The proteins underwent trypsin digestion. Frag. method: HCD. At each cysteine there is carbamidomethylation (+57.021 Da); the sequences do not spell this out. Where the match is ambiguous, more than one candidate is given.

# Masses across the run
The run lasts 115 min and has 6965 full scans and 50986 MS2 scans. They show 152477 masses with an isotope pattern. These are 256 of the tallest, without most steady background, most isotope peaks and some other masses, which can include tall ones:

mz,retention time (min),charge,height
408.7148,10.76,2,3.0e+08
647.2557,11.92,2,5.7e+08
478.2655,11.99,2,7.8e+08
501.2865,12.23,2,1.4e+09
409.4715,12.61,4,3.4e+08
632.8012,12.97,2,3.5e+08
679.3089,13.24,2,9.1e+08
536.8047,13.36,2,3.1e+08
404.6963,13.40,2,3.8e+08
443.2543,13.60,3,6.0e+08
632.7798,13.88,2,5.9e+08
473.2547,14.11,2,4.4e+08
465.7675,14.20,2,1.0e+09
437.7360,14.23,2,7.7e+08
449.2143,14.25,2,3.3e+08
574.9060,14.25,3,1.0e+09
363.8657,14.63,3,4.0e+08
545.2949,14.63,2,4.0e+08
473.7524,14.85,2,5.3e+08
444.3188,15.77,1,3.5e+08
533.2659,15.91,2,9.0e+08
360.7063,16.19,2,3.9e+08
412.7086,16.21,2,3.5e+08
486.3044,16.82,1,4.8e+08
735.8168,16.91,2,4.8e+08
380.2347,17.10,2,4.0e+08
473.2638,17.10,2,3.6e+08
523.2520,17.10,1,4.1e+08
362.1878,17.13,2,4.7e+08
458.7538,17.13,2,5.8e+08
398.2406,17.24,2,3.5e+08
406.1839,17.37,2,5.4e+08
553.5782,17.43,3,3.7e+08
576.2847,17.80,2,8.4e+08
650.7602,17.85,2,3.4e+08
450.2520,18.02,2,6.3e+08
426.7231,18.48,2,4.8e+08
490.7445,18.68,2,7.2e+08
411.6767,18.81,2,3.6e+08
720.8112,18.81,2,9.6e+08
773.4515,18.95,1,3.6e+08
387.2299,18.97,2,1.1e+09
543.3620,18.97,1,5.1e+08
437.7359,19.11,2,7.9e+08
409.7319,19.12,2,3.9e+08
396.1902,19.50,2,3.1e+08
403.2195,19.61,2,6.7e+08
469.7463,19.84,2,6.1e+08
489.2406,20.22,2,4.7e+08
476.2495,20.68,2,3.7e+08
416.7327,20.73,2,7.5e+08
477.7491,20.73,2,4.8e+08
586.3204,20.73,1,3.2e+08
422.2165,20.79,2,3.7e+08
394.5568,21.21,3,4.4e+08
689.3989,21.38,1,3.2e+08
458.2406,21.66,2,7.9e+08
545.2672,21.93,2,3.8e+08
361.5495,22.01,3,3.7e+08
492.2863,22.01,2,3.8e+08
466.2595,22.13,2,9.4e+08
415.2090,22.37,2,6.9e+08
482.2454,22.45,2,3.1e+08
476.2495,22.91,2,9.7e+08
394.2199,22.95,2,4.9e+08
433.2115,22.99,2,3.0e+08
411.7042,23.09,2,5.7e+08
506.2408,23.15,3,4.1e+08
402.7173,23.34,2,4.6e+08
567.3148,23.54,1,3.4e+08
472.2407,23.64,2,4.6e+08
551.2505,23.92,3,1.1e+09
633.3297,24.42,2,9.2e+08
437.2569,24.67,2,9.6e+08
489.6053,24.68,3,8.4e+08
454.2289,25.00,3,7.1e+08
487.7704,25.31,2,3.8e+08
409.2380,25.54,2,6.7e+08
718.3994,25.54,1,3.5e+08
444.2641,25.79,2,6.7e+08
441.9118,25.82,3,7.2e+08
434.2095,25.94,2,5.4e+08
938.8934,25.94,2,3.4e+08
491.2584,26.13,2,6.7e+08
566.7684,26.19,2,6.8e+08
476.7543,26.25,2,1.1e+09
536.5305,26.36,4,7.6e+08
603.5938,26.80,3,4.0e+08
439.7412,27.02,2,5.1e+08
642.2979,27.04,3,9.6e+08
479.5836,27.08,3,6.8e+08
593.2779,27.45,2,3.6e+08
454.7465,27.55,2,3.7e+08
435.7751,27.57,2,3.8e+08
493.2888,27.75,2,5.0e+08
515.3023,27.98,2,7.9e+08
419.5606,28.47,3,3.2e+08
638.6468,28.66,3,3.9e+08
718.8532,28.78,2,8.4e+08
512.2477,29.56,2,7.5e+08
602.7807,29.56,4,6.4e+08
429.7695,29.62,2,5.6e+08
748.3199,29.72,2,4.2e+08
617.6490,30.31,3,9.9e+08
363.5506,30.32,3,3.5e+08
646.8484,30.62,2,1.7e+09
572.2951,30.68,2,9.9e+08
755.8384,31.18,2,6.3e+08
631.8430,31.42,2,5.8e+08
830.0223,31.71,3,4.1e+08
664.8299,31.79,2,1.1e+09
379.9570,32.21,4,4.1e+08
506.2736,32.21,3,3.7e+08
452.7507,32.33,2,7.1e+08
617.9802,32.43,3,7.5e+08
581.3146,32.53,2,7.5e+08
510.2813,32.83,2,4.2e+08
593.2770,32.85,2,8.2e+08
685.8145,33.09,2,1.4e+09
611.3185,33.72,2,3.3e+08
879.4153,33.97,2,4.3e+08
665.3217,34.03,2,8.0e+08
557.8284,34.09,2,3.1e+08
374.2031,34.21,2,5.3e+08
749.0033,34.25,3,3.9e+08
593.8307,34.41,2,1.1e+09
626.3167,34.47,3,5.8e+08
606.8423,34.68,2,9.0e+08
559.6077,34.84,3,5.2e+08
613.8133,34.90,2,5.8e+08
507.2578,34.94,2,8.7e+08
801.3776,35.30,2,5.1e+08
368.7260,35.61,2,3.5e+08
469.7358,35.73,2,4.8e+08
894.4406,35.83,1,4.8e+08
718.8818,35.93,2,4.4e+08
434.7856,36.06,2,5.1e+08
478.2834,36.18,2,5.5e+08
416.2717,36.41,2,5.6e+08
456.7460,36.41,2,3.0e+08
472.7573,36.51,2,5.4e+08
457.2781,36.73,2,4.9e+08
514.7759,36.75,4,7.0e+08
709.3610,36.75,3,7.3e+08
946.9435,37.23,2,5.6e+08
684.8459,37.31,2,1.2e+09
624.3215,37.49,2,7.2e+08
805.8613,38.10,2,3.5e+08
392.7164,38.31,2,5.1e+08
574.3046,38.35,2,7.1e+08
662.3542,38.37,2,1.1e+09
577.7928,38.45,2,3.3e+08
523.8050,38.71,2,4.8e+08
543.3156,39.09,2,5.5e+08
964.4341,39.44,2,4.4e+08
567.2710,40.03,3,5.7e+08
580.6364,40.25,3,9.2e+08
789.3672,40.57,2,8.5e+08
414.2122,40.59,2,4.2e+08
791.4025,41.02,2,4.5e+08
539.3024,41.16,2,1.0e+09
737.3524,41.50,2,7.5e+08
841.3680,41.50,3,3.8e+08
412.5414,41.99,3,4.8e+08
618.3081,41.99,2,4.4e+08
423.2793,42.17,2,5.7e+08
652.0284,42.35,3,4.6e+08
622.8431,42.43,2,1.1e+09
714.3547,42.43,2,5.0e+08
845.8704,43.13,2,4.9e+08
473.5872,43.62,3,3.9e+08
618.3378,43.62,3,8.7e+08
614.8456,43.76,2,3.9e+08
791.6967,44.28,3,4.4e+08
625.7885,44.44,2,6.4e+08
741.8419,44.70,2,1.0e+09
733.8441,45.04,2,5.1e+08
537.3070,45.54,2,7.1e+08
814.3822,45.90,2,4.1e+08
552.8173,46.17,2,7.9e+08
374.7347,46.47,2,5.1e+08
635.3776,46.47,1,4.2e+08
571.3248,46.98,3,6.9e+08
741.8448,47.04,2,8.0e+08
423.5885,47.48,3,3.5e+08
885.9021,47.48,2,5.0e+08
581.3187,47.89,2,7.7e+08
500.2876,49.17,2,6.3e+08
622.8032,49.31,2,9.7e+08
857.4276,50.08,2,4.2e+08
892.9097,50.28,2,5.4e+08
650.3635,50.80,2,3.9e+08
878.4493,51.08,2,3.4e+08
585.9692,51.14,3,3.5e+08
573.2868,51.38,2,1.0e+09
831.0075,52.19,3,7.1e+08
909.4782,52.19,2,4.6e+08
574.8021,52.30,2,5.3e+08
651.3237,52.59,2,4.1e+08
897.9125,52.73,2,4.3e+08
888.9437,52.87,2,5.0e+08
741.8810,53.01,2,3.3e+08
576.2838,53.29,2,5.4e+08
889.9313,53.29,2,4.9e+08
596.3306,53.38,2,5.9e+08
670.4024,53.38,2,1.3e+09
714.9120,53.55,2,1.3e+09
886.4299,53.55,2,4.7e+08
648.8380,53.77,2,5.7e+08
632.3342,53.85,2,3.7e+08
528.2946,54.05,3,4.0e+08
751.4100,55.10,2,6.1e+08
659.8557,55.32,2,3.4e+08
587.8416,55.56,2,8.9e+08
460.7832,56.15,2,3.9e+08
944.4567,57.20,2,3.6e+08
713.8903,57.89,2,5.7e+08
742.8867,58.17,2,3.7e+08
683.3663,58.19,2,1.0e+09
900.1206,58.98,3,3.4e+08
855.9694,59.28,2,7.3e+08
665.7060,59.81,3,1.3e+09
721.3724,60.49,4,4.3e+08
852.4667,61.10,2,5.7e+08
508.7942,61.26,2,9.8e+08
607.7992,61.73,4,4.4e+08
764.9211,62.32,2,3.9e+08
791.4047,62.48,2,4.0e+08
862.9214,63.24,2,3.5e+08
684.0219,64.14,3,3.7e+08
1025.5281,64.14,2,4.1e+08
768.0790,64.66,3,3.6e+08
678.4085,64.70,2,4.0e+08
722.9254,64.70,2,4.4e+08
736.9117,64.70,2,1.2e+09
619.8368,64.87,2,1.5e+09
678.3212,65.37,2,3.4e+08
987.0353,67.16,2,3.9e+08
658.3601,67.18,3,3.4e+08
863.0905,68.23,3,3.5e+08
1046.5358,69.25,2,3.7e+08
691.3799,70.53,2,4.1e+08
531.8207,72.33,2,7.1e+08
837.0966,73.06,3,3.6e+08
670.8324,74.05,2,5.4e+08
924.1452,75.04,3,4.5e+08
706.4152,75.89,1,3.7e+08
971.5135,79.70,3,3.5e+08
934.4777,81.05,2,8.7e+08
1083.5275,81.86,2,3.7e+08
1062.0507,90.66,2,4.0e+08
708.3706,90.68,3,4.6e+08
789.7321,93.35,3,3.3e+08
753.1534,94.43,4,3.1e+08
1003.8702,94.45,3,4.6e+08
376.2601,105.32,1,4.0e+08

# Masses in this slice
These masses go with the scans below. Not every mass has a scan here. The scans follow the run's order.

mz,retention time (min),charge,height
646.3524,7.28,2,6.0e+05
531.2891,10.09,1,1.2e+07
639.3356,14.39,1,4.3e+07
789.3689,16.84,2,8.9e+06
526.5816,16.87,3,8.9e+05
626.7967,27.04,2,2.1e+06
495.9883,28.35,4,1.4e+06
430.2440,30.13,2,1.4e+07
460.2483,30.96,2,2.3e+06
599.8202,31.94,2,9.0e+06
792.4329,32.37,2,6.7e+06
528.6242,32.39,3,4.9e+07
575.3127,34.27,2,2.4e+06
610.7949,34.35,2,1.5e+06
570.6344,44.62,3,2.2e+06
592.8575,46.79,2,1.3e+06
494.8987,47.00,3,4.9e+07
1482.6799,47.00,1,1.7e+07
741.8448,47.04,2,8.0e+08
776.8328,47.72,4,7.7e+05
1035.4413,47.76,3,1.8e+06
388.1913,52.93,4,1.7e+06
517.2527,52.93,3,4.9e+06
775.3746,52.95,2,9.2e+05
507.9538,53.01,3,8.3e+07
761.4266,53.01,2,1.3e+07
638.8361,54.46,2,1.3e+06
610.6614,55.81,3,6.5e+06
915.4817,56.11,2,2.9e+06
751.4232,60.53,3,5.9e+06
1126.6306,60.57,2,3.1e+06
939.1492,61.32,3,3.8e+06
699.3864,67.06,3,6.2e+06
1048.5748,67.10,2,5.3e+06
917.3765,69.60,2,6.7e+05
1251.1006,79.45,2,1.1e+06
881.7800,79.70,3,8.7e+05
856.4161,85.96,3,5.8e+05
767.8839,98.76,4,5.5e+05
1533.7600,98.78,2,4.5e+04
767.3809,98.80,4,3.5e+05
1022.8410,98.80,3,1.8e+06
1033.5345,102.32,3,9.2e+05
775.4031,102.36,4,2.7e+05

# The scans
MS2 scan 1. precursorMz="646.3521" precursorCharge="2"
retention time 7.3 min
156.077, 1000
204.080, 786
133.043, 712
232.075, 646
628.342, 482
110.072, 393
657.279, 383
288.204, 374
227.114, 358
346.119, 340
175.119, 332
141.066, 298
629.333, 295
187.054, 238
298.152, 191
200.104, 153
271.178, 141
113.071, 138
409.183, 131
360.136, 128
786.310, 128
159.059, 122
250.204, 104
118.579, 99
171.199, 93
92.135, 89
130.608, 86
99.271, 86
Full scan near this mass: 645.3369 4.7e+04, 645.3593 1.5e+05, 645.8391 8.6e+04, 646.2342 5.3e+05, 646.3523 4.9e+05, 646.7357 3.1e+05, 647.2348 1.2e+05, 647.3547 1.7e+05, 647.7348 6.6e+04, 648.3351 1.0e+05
Putative peptide: not identified

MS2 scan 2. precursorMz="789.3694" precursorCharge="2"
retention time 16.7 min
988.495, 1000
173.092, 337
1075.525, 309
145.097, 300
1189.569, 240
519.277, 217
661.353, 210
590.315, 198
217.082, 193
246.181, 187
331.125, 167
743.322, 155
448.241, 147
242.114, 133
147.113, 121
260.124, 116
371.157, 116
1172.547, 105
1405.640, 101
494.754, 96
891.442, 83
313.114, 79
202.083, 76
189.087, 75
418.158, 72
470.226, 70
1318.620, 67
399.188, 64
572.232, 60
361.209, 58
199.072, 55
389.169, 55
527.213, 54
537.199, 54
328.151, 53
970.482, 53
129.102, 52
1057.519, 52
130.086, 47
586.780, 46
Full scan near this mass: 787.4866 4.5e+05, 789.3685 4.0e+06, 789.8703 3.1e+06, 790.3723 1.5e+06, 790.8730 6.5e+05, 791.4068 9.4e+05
Putative peptide: TASENSPTEAAASDVK, secure, 99%
Assigned peaks: 129.102 = y1-H2O | 130.086 = y1-NH3 | 145.097 = a2 | 147.113 = y1 | 173.092 = b2 | 189.087 = internal-SE-CO | 199.072 = internal-SE-H2O | 202.083 = internal-NS | 217.082 = internal-SE | 242.114 = b3-H2O | 246.181 = y2 | 260.124 = b3 | 313.114 = internal-SEN-H2O | 328.151 = internal-PTE | 331.125 = internal-SEN | 361.209 = y3 | 371.157 = b4-H2O | 389.169 = b4 | 399.188 = internal-PTEA | 418.158 = internal-SENS | 448.241 = y4 | 470.226 = internal-PTEAA | 494.754 = y10 2+ | 519.277 = y5 | 572.232 = b6-H2O | 586.780 = y12-NH3 2+ | 590.315 = y6 | 661.353 = y7 | 891.442 = y9 | 970.482 = y10-H2O | 988.495 = y10 | 1057.519 = y11-H2O | 1075.525 = y11 | 1172.547 = y12-NH3 | 1189.569 = y12 | 1318.620 = y13 | 1405.640 = y14

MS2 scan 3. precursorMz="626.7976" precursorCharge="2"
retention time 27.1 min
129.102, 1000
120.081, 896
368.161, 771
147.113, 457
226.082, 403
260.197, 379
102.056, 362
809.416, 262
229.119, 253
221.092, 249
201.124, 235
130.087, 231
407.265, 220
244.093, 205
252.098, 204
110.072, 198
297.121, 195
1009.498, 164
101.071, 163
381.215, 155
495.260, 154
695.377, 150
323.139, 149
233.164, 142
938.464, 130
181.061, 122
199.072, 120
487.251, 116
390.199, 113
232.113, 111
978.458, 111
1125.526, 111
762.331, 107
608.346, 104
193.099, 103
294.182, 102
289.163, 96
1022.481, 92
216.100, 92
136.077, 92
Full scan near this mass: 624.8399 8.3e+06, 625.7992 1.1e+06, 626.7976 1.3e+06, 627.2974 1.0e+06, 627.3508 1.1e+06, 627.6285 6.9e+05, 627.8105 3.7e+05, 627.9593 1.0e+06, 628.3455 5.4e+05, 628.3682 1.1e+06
Putative peptide: ENAENSLNSFK, secure, 99%
Assigned peaks: 102.056 = a1 | 120.081 = imm. F | 129.102 = y1-H2O | 130.087 = y1-NH3 | 147.113 = y1 | 201.124 = internal-SL | 216.100 = a2 | 226.082 = b2-H2O | 244.093 = b2 | 294.182 = y2 | 297.121 = b3-H2O | 381.215 = y3 | 495.260 = y4 | 608.346 = y5 | 695.377 = y6 | 809.416 = y7 | 938.464 = y8 | 1009.498 = y9

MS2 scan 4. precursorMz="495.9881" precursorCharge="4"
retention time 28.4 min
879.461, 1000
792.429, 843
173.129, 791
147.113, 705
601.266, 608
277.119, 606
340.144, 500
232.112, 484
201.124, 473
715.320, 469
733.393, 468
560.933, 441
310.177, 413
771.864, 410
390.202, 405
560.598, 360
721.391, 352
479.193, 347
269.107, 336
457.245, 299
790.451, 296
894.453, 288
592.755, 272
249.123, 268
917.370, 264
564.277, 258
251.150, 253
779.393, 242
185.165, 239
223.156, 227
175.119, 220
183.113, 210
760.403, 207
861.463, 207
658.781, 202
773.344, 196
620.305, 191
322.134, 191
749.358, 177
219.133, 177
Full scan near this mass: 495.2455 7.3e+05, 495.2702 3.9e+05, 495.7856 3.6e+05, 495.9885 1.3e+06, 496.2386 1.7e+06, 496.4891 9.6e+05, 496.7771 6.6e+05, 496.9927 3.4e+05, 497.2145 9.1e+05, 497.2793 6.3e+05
Putative peptide: VAMHLIDQRPPEDCGDK, secure, 99%
Assigned peaks: 147.113 = y1 | 340.144 = internal-AMH | 479.193 = y4 | 560.598 = y14 3+ | 560.933 = y14 3+ 13C | 592.755 = y10-NH3 2+ | 601.266 = y10 2+ | 658.781 = y11 2+ | 715.320 = y12 2+ | 771.864 = y13 2+ | 917.370 = y8

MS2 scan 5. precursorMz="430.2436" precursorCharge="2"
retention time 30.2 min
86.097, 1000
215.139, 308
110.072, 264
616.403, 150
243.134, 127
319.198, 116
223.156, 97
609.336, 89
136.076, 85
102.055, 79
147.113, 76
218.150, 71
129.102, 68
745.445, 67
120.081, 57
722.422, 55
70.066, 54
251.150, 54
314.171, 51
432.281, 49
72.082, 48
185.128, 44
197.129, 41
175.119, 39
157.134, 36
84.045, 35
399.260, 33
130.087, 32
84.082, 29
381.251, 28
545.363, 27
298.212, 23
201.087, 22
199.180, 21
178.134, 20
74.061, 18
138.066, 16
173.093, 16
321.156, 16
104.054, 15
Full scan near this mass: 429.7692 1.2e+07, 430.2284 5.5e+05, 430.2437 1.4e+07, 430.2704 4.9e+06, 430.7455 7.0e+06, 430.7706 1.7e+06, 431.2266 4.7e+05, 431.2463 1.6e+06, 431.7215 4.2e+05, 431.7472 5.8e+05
Putative peptide: no reliable match

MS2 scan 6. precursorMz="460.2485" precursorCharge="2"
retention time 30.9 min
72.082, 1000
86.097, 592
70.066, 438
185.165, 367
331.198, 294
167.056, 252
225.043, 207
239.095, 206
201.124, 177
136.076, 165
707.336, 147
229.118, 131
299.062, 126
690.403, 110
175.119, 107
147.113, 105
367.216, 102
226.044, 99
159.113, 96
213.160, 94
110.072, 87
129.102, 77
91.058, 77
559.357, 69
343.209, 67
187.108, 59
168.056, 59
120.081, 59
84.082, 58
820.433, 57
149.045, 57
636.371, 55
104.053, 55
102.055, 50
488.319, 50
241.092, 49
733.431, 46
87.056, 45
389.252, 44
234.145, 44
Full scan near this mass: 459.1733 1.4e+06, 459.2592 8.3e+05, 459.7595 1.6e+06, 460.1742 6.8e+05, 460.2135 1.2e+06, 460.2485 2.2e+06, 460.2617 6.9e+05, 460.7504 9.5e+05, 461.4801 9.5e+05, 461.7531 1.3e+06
Putative peptide: VLNFDPSK, favoured, 75%
Assigned peaks: 70.066 = imm. P | 72.082 = imm. V | 84.082 = imm. K-NH3 | 86.097 = imm. L/I | 87.056 = imm. N | 120.081 = imm. F | 129.102 = y1-H2O | 147.113 = y1 | 185.165 = a2 | 213.160 = b2 | 234.145 = y2 | 331.198 = y3 | 707.336 = y6

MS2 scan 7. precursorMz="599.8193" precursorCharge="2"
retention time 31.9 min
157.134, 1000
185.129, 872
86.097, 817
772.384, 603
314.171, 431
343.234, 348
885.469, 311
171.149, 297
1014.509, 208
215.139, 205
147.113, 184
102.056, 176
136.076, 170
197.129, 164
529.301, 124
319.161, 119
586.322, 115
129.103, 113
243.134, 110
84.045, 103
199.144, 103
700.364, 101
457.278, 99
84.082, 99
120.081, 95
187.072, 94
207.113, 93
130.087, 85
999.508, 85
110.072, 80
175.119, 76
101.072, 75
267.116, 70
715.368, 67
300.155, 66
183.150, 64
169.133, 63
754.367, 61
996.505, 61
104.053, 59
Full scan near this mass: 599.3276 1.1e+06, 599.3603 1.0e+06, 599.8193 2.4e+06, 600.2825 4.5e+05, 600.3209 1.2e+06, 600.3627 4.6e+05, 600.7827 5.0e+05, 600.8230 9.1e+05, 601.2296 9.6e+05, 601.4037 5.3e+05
Putative peptide: ALEIGEENPVK, secure, 99%
Assigned peaks: 84.045 = imm. E-H2O | 84.082 = imm. K-NH3 | 86.097 = imm. L/I | 102.056 = imm. E | 129.103 = y1-H2O | 130.087 = y1-NH3 | 147.113 = y1 | 157.134 = a2 | 169.133 = internal-PV-CO | 185.129 = b2 | 187.072 = internal-GE | 197.129 = internal-PV | 215.139 = internal-LE-CO | 243.134 = internal-LE | 300.155 = internal-EIG | 314.171 = b3 | 343.234 = y3 | 457.278 = y4 | 586.322 = y5 | 715.368 = y6 | 754.367 = y7-H2O | 772.384 = y7 | 885.469 = y8 | 996.505 = y9-H2O | 1014.509 = y9

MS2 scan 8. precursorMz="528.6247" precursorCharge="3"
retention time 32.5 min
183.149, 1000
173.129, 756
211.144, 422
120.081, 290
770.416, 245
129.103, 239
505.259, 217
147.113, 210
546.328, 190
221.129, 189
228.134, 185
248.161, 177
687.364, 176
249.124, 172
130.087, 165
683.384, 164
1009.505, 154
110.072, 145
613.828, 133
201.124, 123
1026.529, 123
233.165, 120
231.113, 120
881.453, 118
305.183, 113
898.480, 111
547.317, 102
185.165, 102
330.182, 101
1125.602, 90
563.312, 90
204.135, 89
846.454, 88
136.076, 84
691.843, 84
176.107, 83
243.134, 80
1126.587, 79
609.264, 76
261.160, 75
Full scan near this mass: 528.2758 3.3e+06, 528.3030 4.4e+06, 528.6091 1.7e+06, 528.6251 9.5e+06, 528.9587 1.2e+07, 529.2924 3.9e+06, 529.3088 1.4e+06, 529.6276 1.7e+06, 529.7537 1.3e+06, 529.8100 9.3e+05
Putative peptide: PLFTVQQSHGGLATK, secure, 99%
Assigned peaks: 110.072 = imm. H | 120.081 = imm. F | 129.103 = y1-H2O | 130.087 = y1-NH3 | 147.113 = y1 | 173.129 = internal-TV-CO | 183.149 = a2 | 201.124 = internal-TV | 211.144 = b2 | 221.129 = internal-FT-CO | 228.134 = internal-VQ | 231.113 = internal-FT-H2O | 233.165 = internal-LF-CO | 248.161 = y2 | 249.124 = internal-FT | 261.160 = internal-LF | 505.259 = y10-NH3 2+ | 546.328 = y6 | 613.828 = y12 2+ | 683.384 = y7 | 687.364 = y13 2+ | 770.416 = y8 | 881.453 = y9-NH3 | 898.480 = y9 | 1009.505 = y10-NH3 | 1026.529 = y10 | 1125.602 = y11

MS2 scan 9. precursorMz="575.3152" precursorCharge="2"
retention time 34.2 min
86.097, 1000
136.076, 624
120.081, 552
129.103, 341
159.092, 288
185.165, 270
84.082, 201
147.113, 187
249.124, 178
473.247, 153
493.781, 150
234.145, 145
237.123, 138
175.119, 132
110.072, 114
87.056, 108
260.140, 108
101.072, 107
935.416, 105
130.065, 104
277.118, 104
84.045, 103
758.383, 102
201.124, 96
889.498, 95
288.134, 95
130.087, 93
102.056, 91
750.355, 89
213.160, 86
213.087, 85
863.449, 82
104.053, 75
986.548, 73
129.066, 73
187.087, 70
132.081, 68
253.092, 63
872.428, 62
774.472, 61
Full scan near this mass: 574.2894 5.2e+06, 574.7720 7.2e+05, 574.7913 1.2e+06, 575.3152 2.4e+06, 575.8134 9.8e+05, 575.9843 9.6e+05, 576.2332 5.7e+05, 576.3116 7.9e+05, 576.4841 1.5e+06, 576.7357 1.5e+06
Putative peptide: YPDTNLIVSK, secure, 99%
Assigned peaks: 84.082 = imm. K-NH3 | 86.097 = imm. L/I | 87.056 = imm. N | 129.103 = y1-H2O | 130.087 = y1-NH3 | 136.076 = imm. Y | 147.113 = y1 | 234.145 = y2 | 493.781 = y9 2+ | 774.472 = y7 | 889.498 = y8 | 986.548 = y9

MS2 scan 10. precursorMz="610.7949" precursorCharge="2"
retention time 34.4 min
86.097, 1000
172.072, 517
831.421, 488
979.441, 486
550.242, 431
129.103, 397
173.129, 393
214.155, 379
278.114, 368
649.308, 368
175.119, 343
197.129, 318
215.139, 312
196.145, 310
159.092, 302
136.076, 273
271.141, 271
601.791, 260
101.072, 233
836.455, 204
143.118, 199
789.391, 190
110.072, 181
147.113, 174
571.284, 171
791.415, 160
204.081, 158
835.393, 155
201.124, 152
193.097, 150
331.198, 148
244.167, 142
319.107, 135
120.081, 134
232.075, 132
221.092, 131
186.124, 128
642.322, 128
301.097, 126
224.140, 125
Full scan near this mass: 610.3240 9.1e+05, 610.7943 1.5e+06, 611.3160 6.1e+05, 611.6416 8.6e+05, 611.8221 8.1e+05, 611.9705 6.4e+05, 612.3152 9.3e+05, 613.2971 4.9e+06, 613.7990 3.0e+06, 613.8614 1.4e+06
Putative peptide: QLGSWVTCNR, secure, 99%
Assigned peaks: 86.097 = imm. L/I | 101.072 = a1 | 159.092 = imm. W | 175.119 = y1 | 214.155 = a2 | 224.140 = b2-H2O | 550.242 = y4 | 601.791 = prec-H2O 2+ | 649.308 = y5 | 835.393 = y6 | 979.441 = y8

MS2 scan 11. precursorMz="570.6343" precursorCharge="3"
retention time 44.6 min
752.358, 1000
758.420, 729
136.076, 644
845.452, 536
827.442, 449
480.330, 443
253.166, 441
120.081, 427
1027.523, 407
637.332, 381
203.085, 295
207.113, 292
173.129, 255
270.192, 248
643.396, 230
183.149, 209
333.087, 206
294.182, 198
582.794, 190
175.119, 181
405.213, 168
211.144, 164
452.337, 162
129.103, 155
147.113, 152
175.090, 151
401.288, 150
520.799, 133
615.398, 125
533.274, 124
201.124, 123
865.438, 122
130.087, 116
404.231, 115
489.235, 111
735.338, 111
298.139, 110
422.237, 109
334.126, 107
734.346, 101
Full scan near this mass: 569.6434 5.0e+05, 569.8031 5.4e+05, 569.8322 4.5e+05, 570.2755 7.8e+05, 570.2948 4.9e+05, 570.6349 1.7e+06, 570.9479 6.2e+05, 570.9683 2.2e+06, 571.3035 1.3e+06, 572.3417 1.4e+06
Putative peptide: LRPIYDSLDSQQFK, secure, 99%
Assigned peaks: 120.081 = imm. F | 129.103 = y1-H2O | 130.087 = y1-NH3 | 136.076 = imm. Y | 147.113 = y1 | 173.129 = internal-SL-CO | 175.119 = b3-H2O 2+ | 183.149 = internal-PI-CO | 201.124 = internal-SL | 211.144 = internal-PI | 253.166 = b2-NH3 | 270.192 = b2 | 294.182 = y2 | 404.231 = y3-H2O | 405.213 = y3-NH3 | 422.237 = y3 | 452.337 = a4 | 480.330 = b4 | 489.235 = internal-PIYD | 533.274 = y4-NH3 | 615.398 = a5 | 637.332 = y5 | 643.396 = b5 | 734.346 = y6-H2O | 735.338 = y6-NH3 | 752.358 = y6 | 758.420 = b6 | 827.442 = b7-H2O | 845.452 = b7 | 865.438 = y7

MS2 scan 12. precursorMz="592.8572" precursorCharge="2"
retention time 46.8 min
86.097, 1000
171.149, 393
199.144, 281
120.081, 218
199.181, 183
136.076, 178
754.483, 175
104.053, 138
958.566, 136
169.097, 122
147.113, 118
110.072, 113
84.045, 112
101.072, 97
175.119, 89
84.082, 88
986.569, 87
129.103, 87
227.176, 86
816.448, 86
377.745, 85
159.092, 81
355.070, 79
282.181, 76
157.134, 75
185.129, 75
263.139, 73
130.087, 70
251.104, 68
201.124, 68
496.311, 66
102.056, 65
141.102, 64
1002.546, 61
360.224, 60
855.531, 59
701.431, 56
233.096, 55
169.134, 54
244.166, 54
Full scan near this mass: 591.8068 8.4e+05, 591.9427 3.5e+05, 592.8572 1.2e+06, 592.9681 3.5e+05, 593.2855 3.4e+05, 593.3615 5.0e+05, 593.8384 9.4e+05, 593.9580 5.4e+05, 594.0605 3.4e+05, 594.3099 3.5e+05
Putative peptide: VVMTPALLAAAK, probable, 90%
Assigned peaks: 84.082 = imm. K-NH3 | 86.097 = imm. L/I | 104.053 = imm. M | 129.103 = y1-H2O | 130.087 = y1-NH3 | 141.102 = internal-PA-CO | 147.113 = y1 | 157.134 = internal-AL-CO | 169.097 = internal-PA | 171.149 = a2 | 185.129 = internal-AL | 199.144 = b2 | 199.181 = internal-LL-CO | 201.124 = y2-NH3 | 227.176 = internal-LL | 233.096 = internal-MT | 282.181 = internal-PAL | 360.224 = y4 | 377.745 = y8 2+ | 754.483 = y8 | 855.531 = y9 | 986.569 = y10

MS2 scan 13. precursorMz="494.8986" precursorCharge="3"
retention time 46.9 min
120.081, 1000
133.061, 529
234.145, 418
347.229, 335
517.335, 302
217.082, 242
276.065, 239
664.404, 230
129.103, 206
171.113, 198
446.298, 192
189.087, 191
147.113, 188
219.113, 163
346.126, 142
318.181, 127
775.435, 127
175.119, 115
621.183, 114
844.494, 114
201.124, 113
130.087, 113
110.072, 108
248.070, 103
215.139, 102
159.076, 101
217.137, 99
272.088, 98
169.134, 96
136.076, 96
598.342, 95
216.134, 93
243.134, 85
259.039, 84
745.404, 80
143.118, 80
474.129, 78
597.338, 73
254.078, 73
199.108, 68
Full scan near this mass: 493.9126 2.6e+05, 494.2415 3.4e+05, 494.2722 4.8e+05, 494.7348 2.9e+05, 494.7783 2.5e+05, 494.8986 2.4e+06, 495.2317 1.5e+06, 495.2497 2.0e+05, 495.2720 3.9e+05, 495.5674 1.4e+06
Putative peptide: DCSEEPTFAVLSK, secure, 99%
Assigned peaks: 120.081 = imm. F | 129.103 = y1-H2O | 130.087 = y1-NH3 | 143.118 = internal-AV-CO | 147.113 = y1 | 171.113 = internal-AV | 189.087 = internal-SE-CO | 199.108 = internal-PT | 201.124 = internal-LS | 215.139 = y4-NH3 2+ | 216.134 = y2-H2O | 217.082 = internal-SE | 219.113 = internal-FA | 234.145 = y2 | 248.070 = a2 | 276.065 = b2 | 318.181 = internal-FAV | 346.126 = internal-SEE | 347.229 = y3 | 446.298 = y4 | 474.129 = b4-H2O | 517.335 = y5 | 621.183 = b5 | 664.404 = y6 | 844.494 = y8-H2O

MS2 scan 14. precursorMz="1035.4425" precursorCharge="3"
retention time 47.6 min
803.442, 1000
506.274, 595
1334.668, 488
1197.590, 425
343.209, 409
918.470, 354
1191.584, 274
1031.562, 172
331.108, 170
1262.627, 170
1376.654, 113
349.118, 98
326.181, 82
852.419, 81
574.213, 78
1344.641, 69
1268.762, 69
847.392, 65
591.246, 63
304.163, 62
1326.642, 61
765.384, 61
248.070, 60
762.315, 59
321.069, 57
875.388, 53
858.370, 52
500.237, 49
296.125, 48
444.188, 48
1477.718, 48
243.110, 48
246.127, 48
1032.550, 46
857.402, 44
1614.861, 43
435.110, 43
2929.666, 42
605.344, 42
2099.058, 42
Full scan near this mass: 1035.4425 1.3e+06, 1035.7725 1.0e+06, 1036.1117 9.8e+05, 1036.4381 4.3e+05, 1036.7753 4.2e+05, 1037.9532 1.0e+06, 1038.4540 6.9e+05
Putative peptide: CSTLENGITGCCCNTNACIDPTVYPAR, secure, 99%
Assigned peaks: 248.070 = b2 | 321.069 = internal-CC | 326.181 = y3-NH3 | 331.108 = b3-H2O | 343.209 = y3 | 349.118 = b3 | 435.110 = internal-CCN | 444.188 = b4-H2O | 506.274 = y4 | 591.246 = b5 | 605.344 = y5 | 762.315 = b7 | 803.442 = y7 | 858.370 = b8-NH3 | 875.388 = b8 | 918.470 = y8 | 1031.562 = y9 | 1191.584 = y10 | 1262.627 = y11 | 1376.654 = y12 | 1477.718 = y13

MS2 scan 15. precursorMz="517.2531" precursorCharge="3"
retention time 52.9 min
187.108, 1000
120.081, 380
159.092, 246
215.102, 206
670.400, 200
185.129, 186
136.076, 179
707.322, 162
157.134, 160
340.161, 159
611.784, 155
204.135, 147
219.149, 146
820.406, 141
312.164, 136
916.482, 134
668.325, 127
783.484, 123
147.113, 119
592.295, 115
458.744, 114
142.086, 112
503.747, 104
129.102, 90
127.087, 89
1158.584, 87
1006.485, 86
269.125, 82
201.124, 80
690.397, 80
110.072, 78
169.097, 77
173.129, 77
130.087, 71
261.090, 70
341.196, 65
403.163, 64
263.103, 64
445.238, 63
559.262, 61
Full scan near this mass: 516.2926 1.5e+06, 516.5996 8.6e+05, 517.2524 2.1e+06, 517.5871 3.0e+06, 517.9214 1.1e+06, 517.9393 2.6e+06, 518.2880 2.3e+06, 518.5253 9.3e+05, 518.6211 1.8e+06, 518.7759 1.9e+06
Putative peptide: DVLSEWLDHNHGK, secure, 99%
Assigned peaks: 110.072 = imm. H | 129.102 = y1-H2O | 130.087 = y1-NH3 | 147.113 = y1 | 159.092 = imm. W | 173.129 = internal-LS-CO | 187.108 = a2 | 201.124 = internal-LS | 204.135 = y2 | 215.102 = b2 | 341.196 = y3 | 403.163 = internal-SEW | 503.747 = y8 2+ | 559.262 = y9-H2O 2+ | 592.295 = y5 | 611.784 = y10 2+ | 668.325 = y11 2+ | 707.322 = y6 | 820.406 = y7 | 1006.485 = y8

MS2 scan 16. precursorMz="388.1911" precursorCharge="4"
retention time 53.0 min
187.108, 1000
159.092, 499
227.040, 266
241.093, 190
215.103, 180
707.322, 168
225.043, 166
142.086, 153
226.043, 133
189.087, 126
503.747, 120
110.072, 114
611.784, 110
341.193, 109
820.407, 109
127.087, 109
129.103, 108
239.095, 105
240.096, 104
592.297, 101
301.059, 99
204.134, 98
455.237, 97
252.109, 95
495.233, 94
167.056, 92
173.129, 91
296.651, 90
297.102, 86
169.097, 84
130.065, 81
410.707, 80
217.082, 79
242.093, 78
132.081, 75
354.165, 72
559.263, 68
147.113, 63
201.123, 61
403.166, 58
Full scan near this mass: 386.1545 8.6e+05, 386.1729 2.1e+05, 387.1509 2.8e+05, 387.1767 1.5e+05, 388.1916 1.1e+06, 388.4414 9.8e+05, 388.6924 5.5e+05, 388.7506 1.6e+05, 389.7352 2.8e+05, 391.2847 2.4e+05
Same neutral mass as scan 15, in a different charge state and at about the same time. Recurring here: scan 15's y1, y2, y3, y5, y6, y7, y8 2+ and y10 2+.
Putative peptide: DVLSEWLDHNHGK, secure, 99%
Assigned peaks: 110.072 = imm. H | 129.103 = y1-H2O | 147.113 = y1 | 159.092 = imm. W | 173.129 = internal-LS-CO | 187.108 = a2 | 189.087 = internal-SE-CO | 201.123 = internal-LS | 204.134 = y2 | 215.103 = b2 | 217.082 = internal-SE | 252.109 = internal-HN | 296.651 = y5 2+ | 341.193 = y3 | 354.165 = y6 2+ | 410.707 = y7 2+ | 455.237 = y4 | 495.233 = y8-NH3 2+ | 503.747 = y8 2+ | 559.263 = y9-H2O 2+ | 592.297 = y5 | 611.784 = y10 2+ | 707.322 = y6 | 820.407 = y7

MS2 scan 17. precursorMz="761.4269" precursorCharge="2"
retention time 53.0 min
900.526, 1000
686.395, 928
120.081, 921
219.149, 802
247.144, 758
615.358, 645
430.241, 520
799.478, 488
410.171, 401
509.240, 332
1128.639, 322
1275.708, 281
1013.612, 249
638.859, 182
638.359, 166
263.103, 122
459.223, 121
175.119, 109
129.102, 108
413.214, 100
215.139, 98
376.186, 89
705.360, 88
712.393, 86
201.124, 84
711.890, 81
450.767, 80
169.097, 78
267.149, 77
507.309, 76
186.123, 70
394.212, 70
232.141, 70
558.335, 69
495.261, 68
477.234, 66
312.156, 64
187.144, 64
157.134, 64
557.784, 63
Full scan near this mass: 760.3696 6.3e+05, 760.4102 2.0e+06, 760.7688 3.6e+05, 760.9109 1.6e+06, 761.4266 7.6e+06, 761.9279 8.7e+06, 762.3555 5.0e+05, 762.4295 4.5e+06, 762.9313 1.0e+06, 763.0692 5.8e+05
Putative peptide: VFFDITIAGKPTGR, secure, 99%
Assigned peaks: 120.081 = imm. F | 175.119 = y1 | 186.123 = internal-GK | 187.144 = internal-IT-CO | 215.139 = internal-IT | 219.149 = a2 | 232.141 = y2 | 247.144 = b2 | 263.103 = internal-FD | 376.186 = internal-FDI | 394.212 = b3 | 410.171 = internal-FFD | 413.214 = y4-NH3 | 430.241 = y4 | 450.767 = y9 2+ | 477.234 = internal-FDIT | 507.309 = y10 2+ | 509.240 = b4 | 558.335 = y5 | 615.358 = y6 | 638.359 = y12 2+ | 638.859 = y12 2+ 13C | 686.395 = y7 | 705.360 = b6-H2O | 711.890 = y13 2+ | 712.393 = y13 2+ 13C | 799.478 = y8 | 900.526 = y9 | 1013.612 = y10 | 1128.639 = y11 | 1275.708 = y12

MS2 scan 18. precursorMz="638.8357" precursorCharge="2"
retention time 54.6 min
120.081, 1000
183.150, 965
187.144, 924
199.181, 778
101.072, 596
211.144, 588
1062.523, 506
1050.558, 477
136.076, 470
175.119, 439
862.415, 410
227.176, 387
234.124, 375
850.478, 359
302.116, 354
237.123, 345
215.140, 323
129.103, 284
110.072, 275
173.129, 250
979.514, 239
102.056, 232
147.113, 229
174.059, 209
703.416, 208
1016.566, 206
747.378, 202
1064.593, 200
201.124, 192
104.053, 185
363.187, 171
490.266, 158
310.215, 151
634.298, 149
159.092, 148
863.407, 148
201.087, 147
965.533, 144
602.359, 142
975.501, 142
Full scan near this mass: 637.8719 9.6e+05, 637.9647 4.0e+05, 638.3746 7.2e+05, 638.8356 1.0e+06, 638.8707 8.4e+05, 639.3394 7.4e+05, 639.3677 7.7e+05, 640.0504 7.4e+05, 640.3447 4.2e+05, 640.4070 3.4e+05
Putative peptide: TLSLDIECIGR, secure, 99%
Assigned peaks: 102.056 = imm. E | 175.119 = y1 | 187.144 = a2 | 215.140 = b2 | 634.298 = y5 | 747.378 = y6 | 862.415 = y7 | 975.501 = y8 | 1062.523 = y9

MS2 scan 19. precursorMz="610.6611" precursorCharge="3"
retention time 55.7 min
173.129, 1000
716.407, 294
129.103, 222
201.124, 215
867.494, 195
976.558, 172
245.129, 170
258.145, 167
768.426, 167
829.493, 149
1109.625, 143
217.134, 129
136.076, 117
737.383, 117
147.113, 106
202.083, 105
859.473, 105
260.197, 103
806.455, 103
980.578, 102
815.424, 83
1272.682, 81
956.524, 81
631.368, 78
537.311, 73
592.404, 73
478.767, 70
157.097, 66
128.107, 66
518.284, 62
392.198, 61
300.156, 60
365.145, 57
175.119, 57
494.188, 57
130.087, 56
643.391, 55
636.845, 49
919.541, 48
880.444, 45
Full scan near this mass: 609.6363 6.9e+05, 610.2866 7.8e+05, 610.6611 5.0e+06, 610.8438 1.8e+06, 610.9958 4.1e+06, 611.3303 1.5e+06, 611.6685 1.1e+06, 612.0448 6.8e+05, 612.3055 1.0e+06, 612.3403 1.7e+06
Putative peptide: SIGVSNYEIVHLEELK, secure, 99%
Assigned peaks: 129.103 = y1-H2O | 130.087 = y1-NH3 | 136.076 = imm. Y | 147.113 = y1 | 157.097 = internal-GV | 173.129 = a2 | 201.124 = b2 | 202.083 = internal-SN | 258.145 = b3 | 260.197 = y2 | 365.145 = internal-SNY | 494.188 = internal-SNYE | 518.284 = y4 | 631.368 = y5 | 636.845 = y10 2+ | 737.383 = y12 2+ | 768.426 = y6 | 815.424 = y14 2+ | 867.494 = y7 | 980.578 = y8 | 1109.625 = y9 | 1272.682 = y10

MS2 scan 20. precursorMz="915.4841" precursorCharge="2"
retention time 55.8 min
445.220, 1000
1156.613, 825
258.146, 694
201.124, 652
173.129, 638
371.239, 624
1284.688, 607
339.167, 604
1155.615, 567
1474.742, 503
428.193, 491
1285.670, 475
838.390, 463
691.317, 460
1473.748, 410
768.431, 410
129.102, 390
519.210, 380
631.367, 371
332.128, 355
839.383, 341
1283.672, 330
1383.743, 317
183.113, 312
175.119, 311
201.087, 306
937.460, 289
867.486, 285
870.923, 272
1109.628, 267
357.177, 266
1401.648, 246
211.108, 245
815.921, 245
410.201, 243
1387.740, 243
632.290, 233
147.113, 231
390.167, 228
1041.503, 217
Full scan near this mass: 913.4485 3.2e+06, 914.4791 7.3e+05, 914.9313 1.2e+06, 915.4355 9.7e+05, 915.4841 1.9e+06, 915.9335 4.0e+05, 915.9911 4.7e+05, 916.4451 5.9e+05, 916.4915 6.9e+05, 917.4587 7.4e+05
Same neutral mass as scan 19, in a different charge state and at about the same time. Shared peaks include that scan's b2, b3, y1, y5, y6, y7 and y9.
Putative peptide: SIGVSNYEIVHLEELK, secure, 99%
Assigned peaks: 129.102 = y1-H2O | 147.113 = y1 | 173.129 = a2 | 183.113 = b2-H2O | 201.124 = b2 | 258.146 = b3 | 631.367 = y5 | 768.431 = y6 | 867.486 = y7 | 1109.628 = y9 | 1473.748 = y12 | 1474.742 = y12 13C

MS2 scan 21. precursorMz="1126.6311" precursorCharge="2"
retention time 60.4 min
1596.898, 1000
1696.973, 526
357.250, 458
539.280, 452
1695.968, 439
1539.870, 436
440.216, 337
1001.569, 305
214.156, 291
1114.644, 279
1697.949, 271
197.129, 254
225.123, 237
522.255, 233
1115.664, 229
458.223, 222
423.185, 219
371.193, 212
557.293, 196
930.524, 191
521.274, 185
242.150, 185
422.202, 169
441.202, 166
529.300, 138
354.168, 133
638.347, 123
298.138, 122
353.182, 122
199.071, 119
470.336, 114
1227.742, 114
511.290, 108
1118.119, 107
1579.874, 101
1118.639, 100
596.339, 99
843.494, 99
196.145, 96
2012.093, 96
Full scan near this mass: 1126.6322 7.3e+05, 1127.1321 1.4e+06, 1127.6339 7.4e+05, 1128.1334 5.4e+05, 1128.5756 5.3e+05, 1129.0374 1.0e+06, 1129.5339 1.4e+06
Putative peptide: QIESVVGPNTIIASNTSALPIK, secure, 99%
Assigned peaks: 214.156 = a2 | 225.123 = b2-NH3 | 242.150 = b2 | 353.182 = b3-H2O | 354.168 = b3-NH3 | 357.250 = y3 | 371.193 = b3 | 440.216 = b4-H2O | 441.202 = b4-NH3 | 458.223 = b4 | 470.336 = y4 | 529.300 = a5 | 539.280 = b5-H2O | 557.293 = b5 | 638.347 = b6-H2O | 843.494 = y8 | 930.524 = y9 | 1001.569 = y10 | 1114.644 = y11 | 1118.119 = prec-NH3 2+ | 1227.742 = y12 | 1539.870 = y15 | 1579.874 = y16-NH3 | 1596.898 = y16 | 1695.968 = y17 | 1696.973 = y17 13C

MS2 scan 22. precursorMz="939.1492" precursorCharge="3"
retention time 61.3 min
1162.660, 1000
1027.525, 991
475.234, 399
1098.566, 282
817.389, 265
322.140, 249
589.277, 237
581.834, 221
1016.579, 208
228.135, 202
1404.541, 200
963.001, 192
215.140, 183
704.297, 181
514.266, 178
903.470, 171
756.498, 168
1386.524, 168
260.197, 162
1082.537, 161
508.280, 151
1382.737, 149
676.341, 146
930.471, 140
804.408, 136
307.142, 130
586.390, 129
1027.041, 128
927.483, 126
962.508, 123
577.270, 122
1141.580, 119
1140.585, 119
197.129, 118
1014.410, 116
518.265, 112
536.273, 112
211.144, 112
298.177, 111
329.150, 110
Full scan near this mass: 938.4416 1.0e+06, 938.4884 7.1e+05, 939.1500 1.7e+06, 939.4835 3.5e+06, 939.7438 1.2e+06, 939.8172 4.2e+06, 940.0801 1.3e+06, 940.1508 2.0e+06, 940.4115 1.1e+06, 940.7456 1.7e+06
Putative peptide: LTTGYVQEAIENNGYPGHDGIVQVLK, probable, 90%
Assigned peaks: 197.129 = b2-H2O | 215.140 = b2 | 260.197 = y2 | 298.177 = b3-H2O | 322.140 = internal-TGY | 508.280 = a5 | 518.265 = b5-H2O | 536.273 = b5 | 577.270 = internal-PGHDGI | 581.834 = y11 2+ | 586.390 = y5 | 756.498 = y7 | 962.508 = y18 2+ | 1082.537 = y20-NH3 2+ | 1140.585 = y21 2+ | 1162.660 = y11 | 1382.737 = y13
Further peaks fit a co-eluting peptide: KPQDWDEDMDGSWEAPLIDNPACK (3+), giving 307.142 = y2 | 475.234 = y4 | 589.277 = y5 | 817.389 = y7 | 930.471 = y8 | 1027.525 = y9 | 1098.566 = y10 | 1404.541 = b12

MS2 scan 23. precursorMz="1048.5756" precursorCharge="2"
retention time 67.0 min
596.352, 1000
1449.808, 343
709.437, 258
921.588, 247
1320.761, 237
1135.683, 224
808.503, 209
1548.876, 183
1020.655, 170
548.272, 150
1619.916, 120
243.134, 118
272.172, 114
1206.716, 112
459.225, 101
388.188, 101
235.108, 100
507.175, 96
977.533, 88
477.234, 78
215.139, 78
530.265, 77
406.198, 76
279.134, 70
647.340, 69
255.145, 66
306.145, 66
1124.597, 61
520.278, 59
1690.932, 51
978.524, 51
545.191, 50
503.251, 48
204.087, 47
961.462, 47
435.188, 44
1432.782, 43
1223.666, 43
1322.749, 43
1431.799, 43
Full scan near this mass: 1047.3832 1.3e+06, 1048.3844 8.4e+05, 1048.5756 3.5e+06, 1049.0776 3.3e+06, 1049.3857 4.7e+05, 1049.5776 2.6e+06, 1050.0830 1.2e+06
Putative peptide: ELYAAVENADVIVIPAGVPR, secure, 99%
Assigned peaks: 215.139 = a2 | 235.108 = internal-YA | 243.134 = b2 | 255.145 = y2-NH3 | 272.172 = y2 | 306.145 = internal-YAA | 388.188 = b3-H2O | 406.198 = b3 | 459.225 = b4-H2O | 477.234 = b4 | 520.278 = a5 | 530.265 = b5-H2O | 548.272 = b5 | 596.352 = y6 | 647.340 = b6 | 709.437 = y7 | 808.503 = y8 | 921.588 = y9 | 961.462 = b9 | 1020.655 = y10 | 1135.683 = y11 | 1206.716 = y12 | 1320.761 = y13 | 1431.799 = y14-H2O | 1432.782 = y14-NH3 | 1449.808 = y14 | 1548.876 = y15 | 1619.916 = y16

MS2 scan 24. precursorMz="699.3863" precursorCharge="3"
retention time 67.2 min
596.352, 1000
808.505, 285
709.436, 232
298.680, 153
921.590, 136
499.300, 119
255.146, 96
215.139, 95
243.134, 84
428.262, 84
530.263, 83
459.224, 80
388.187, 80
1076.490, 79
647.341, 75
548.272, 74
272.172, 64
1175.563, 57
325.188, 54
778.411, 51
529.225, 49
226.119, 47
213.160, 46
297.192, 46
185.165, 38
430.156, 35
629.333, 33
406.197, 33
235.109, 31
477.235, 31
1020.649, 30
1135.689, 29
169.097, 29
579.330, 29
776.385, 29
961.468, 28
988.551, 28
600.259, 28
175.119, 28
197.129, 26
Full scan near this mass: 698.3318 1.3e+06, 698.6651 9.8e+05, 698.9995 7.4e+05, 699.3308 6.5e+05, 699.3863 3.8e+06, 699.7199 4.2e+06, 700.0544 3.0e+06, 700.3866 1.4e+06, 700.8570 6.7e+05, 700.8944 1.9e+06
The same neutral mass as scan 23, at another charge and at about the same time. Recurring here: that scan's b9, y2, y6, y7, y8, y9, y10 and y11.
Putative peptide: ELYAAVENADVIVIPAGVPR, secure, 99%
Assigned peaks: 169.097 = internal-PA | 175.119 = y1 | 185.165 = internal-VI-CO | 197.129 = internal-VP | 213.160 = internal-VI | 215.139 = a2 | 226.119 = internal-PAG | 235.109 = internal-YA | 243.134 = b2 | 255.146 = y2-NH3 | 272.172 = y2 | 298.680 = y6 2+ | 325.188 = internal-PAGV | 388.187 = b3-H2O | 406.197 = b3 | 428.262 = y4 | 430.156 = internal-ENAD | 459.224 = b4-H2O | 477.235 = b4 | 499.300 = y5 | 530.263 = b5-H2O | 548.272 = b5 | 579.330 = y6-NH3 | 596.352 = y6 | 629.333 = b6-H2O | 647.341 = b6 | 709.436 = y7 | 776.385 = b7 | 808.505 = y8 | 921.590 = y9 | 961.468 = b9 | 1020.649 = y10 | 1076.490 = b10 | 1135.689 = y11 | 1175.563 = b11

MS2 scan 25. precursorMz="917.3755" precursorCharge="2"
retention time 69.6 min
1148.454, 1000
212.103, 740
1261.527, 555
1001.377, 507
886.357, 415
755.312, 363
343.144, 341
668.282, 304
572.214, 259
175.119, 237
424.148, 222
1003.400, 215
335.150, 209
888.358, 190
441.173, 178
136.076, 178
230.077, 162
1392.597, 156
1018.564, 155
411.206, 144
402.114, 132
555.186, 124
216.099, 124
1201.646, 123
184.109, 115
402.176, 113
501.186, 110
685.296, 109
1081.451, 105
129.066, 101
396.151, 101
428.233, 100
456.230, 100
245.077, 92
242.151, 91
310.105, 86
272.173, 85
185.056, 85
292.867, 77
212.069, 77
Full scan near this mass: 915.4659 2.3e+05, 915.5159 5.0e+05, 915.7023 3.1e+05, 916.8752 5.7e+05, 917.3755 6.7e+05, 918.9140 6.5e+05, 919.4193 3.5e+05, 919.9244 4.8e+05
Putative peptide: no peptide assigned

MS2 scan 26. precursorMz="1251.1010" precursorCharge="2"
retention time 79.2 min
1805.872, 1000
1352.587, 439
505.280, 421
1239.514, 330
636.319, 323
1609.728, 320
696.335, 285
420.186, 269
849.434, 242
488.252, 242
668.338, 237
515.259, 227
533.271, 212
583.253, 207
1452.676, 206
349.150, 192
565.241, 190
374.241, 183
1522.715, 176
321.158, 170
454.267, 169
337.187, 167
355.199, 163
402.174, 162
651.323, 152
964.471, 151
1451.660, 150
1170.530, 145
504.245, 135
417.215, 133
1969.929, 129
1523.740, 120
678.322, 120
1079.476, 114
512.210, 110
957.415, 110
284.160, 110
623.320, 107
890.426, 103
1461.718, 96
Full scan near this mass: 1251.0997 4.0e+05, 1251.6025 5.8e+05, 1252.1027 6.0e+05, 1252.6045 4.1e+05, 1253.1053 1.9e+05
Putative peptide: ALSGGFYPVSAVLCDDNVMMNIK, secure, 99%
Assigned peaks: 284.160 = internal-PVS | 349.150 = internal-SGGF | 355.199 = internal-PVSA | 374.241 = y3 | 454.267 = internal-PVSAV | 488.252 = y4-NH3 | 505.280 = y4 | 515.259 = b6-H2O | 533.271 = b6 | 636.319 = y5 | 668.338 = a7 | 678.322 = b7-H2O | 696.335 = b7 | 849.434 = y7 | 964.471 = y8 | 1079.476 = y9 | 1239.514 = y10 | 1352.587 = y11 | 1451.660 = y12 | 1452.676 = y12 13C | 1522.715 = y13 | 1609.728 = y14 | 1805.872 = y16

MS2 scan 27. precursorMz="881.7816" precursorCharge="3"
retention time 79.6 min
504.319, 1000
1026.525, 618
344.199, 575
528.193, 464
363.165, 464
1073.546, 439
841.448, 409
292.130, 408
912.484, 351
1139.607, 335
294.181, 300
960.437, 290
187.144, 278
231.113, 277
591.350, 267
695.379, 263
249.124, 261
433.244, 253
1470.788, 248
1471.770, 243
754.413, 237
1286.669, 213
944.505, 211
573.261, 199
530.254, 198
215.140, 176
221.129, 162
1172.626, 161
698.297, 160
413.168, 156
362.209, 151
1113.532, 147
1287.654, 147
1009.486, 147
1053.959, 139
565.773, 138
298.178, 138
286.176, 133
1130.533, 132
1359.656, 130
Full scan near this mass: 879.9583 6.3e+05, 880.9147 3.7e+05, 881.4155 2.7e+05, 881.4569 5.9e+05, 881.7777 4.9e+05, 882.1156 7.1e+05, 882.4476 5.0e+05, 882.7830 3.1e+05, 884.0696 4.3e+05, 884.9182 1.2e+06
Putative peptide: FTIAPDAEDVASSSLLNASYSPLFK, secure, 99%
Assigned peaks: 187.144 = internal-TI-CO | 215.140 = internal-TI | 221.129 = a2 | 231.113 = b2-H2O | 249.124 = b2 | 286.176 = internal-TIA | 294.181 = y2 | 298.178 = internal-SPL | 344.199 = b3-H2O | 362.209 = b3 | 413.168 = internal-PDAE | 433.244 = b4 | 504.319 = y4 | 528.193 = internal-PDAED | 591.350 = y5 | 754.413 = y6 | 841.448 = y7 | 912.484 = y8 | 960.437 = b9 | 1009.486 = y9-NH3 | 1026.525 = y9 | 1130.533 = b11 | 1139.607 = y10
Further peaks fit a co-eluting peptide: YQALNVEGEIDELLR (2+), giving 292.130 = b2 | 363.165 = b3 | 944.505 = y8 | 1073.546 = y9 | 1470.788 = y13

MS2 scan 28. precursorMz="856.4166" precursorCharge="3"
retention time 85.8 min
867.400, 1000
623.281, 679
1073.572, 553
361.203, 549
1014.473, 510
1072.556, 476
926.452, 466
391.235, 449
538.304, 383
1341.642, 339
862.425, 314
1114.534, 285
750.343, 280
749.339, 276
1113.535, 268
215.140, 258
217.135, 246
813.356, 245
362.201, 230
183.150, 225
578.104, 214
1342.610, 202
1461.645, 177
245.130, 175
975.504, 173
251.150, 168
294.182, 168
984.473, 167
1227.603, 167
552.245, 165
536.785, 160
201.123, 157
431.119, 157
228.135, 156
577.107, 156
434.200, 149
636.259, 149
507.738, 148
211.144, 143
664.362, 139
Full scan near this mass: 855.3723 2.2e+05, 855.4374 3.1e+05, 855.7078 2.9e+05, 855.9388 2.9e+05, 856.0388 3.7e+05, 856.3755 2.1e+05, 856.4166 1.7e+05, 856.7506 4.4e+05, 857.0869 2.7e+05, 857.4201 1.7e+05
Putative peptide: HLEGDAPFFVLNSDVICDFPFK, secure, 99%
Assigned peaks: 217.135 = internal-PF-CO | 228.135 = internal-LN | 245.130 = internal-PF | 251.150 = b2 | 294.182 = y2 | 391.235 = y3 | 434.200 = b8 2+ | 507.738 = b9 2+ | 538.304 = y4 | 552.245 = b5 | 623.281 = b6 | 813.356 = y6 | 867.400 = b8 | 926.452 = y7 | 1014.473 = b9 | 1113.535 = b10 | 1114.534 = b10 13C

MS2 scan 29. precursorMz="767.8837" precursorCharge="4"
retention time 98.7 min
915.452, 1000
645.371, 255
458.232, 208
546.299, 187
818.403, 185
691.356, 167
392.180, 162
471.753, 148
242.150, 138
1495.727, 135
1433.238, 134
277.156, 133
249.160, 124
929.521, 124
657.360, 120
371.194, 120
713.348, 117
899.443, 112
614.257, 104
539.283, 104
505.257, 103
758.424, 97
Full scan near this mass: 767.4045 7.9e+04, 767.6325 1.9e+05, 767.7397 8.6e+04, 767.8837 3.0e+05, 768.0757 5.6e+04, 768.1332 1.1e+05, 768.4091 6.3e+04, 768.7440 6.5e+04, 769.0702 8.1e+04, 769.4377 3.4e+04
Putative peptide: LQEINDLVEYIYLDMGELPSNEELAR at M+2, uncertain, 60%
Assigned peaks: 242.150 = b2 | 249.160 = internal-YI-CO | 277.156 = internal-YI | 371.194 = b3 | 392.180 = internal-VEY | 458.232 = y8 2+ | 713.348 = b6 | 818.403 = y7 | 915.452 = y8

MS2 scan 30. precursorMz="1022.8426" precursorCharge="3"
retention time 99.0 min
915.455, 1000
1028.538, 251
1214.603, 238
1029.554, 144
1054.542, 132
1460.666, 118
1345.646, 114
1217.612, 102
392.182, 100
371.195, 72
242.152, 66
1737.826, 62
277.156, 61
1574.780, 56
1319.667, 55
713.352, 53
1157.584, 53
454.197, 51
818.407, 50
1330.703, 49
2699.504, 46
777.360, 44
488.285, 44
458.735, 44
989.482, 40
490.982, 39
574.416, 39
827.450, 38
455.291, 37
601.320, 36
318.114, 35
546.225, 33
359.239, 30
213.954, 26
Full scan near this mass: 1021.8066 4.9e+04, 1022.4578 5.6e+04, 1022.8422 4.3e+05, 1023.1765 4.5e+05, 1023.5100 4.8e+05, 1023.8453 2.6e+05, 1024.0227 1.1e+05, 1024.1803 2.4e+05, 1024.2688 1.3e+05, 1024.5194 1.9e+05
Putative peptide: LQEINDLVEYIYLDMGELPSNEELAR, secure, 99%
Assigned peaks: 242.152 = b2 | 277.156 = internal-YI | 318.114 = internal-MGE | 359.239 = y3 | 371.195 = b3 | 392.182 = internal-VEY | 488.285 = y4 | 713.352 = b6 | 818.407 = y7 | 915.455 = y8 | 1028.538 = y9 | 1054.542 = b9 | 1157.584 = y10 | 1214.603 = y11 | 1217.612 = b10 | 1330.703 = b11 | 1345.646 = y12 | 1460.666 = y13

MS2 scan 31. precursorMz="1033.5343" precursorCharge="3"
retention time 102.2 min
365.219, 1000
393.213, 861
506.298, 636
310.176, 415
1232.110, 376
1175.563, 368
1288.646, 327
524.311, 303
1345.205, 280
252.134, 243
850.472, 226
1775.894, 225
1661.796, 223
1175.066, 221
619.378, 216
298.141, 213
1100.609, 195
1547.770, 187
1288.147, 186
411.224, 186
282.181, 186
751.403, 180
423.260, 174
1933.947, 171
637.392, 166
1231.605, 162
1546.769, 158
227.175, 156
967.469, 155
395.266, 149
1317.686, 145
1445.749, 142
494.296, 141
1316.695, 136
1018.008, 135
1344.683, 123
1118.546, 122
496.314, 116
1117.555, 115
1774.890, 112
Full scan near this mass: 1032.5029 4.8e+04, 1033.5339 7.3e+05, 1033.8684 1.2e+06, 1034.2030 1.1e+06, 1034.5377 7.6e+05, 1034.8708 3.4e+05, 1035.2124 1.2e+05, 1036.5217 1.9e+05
Putative peptide: EPAILLLDEATSALDTESEHLVQEAIYK, secure, 99%
Assigned peaks: 227.175 = internal-IL | 282.181 = internal-PAI | 298.141 = b3 | 310.176 = y2 | 393.213 = b4-H2O | 395.266 = internal-PAIL | 411.224 = b4 | 423.260 = y3 | 494.296 = y4 | 496.314 = a5 | 506.298 = b5-H2O | 524.311 = b5 | 619.378 = b6-H2O | 637.392 = b6 | 751.403 = y6 | 850.472 = y7 | 1100.609 = y9 | 1117.555 = y20 2+ | 1175.066 = y21 2+ | 1175.563 = y21 2+ 13C | 1231.605 = y22 2+ | 1232.110 = y22 2+ 13C | 1288.147 = y23 2+ | 1288.646 = y23 2+ 13C | 1316.695 = y11 | 1344.683 = y24 2+ | 1445.749 = y12 | 1546.769 = y13 | 1547.770 = y13 13C | 1661.796 = y14 | 1774.890 = y15 | 1775.894 = y15 13C

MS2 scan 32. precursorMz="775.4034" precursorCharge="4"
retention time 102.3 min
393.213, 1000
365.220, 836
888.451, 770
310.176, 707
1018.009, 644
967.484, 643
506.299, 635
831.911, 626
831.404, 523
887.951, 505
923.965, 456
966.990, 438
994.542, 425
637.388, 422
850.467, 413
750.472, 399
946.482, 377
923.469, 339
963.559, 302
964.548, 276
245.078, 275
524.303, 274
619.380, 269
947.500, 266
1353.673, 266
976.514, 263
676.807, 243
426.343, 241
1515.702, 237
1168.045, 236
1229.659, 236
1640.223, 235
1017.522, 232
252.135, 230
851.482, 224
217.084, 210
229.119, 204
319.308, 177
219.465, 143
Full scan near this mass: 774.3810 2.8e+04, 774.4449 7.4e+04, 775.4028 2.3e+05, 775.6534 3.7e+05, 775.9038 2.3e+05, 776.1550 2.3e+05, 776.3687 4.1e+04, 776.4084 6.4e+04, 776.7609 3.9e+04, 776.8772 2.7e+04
The same neutral mass as scan 31, at another charge and at about the same time. Shared peaks include scan 31's b5, b6, y2 and y7.
Putative peptide: EPAILLLDEATSALDTESEHLVQEAIYK, probable, 90%
Assigned peaks: 217.084 = internal-DT | 229.119 = internal-LD | 245.078 = internal-DE | 310.176 = y2 | 393.213 = b4-H2O | 506.299 = b5-H2O | 524.303 = b5 | 619.380 = b6-H2O | 637.388 = b6 | 750.472 = b7 | 831.404 = y14 2+ | 831.911 = y14 2+ 13C | 850.467 = y7 | 887.951 = y15 2+ | 888.451 = y15 2+ 13C | 923.469 = y16 2+ | 923.965 = y16 2+ 13C | 963.559 = y8 | 966.990 = y17 2+ | 967.484 = y17 2+ 13C | 994.542 = b9 | 1017.522 = y18 2+ | 1229.659 = y10

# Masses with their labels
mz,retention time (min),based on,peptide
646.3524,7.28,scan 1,no label
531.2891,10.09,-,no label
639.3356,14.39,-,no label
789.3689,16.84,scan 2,TASENSPTEAAASDVK
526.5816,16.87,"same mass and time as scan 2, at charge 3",TASENSPTEAAASDVK
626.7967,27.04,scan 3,ENAENSLNSFK
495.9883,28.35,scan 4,VAMHLIDQRPPEDCGDK
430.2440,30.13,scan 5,no label
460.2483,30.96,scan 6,VLNFDPSK (uncertain)
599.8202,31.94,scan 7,ALEIGEENPVK
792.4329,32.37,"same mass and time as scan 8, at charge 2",PLFTVQQSHGGLATK
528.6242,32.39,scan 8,PLFTVQQSHGGLATK
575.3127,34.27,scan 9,YPDTNLIVSK
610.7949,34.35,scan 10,QLGSWVTCNR
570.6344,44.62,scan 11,LRPIYDSLDSQQFK
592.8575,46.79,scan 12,VVMTPALLAAAK
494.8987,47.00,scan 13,DCSEEPTFAVLSK
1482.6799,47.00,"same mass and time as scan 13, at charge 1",DCSEEPTFAVLSK
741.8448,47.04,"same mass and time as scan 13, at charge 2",DCSEEPTFAVLSK
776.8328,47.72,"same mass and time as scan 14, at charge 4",CSTLENGITGCCCNTNACIDPTVYPAR
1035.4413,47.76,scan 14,CSTLENGITGCCCNTNACIDPTVYPAR
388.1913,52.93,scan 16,DVLSEWLDHNHGK
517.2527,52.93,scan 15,DVLSEWLDHNHGK
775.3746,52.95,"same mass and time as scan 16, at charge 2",DVLSEWLDHNHGK
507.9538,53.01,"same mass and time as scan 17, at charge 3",VFFDITIAGKPTGR
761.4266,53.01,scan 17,VFFDITIAGKPTGR
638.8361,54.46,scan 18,TLSLDIECIGR
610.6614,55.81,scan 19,SIGVSNYEIVHLEELK
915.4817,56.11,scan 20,SIGVSNYEIVHLEELK
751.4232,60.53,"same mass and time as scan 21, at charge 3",QIESVVGPNTIIASNTSALPIK
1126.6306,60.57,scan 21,QIESVVGPNTIIASNTSALPIK
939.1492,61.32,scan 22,LTTGYVQEAIENNGYPGHDGIVQVLK
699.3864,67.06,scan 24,ELYAAVENADVIVIPAGVPR
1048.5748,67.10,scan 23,ELYAAVENADVIVIPAGVPR
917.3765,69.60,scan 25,no label
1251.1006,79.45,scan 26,ALSGGFYPVSAVLCDDNVMMNIK
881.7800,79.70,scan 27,FTIAPDAEDVASSSLLNASYSPLFK
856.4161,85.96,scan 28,HLEGDAPFFVLNSDVICDFPFK
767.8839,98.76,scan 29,LQEINDLVEYIYLDMGELPSNEELAR at M+2 (uncertain)
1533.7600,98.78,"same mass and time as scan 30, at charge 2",LQEINDLVEYIYLDMGELPSNEELAR
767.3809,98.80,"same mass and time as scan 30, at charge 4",LQEINDLVEYIYLDMGELPSNEELAR
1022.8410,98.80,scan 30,LQEINDLVEYIYLDMGELPSNEELAR
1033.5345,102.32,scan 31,EPAILLLDEATSALDTESEHLVQEAIYK
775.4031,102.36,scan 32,EPAILLLDEATSALDTESEHLVQEAIYK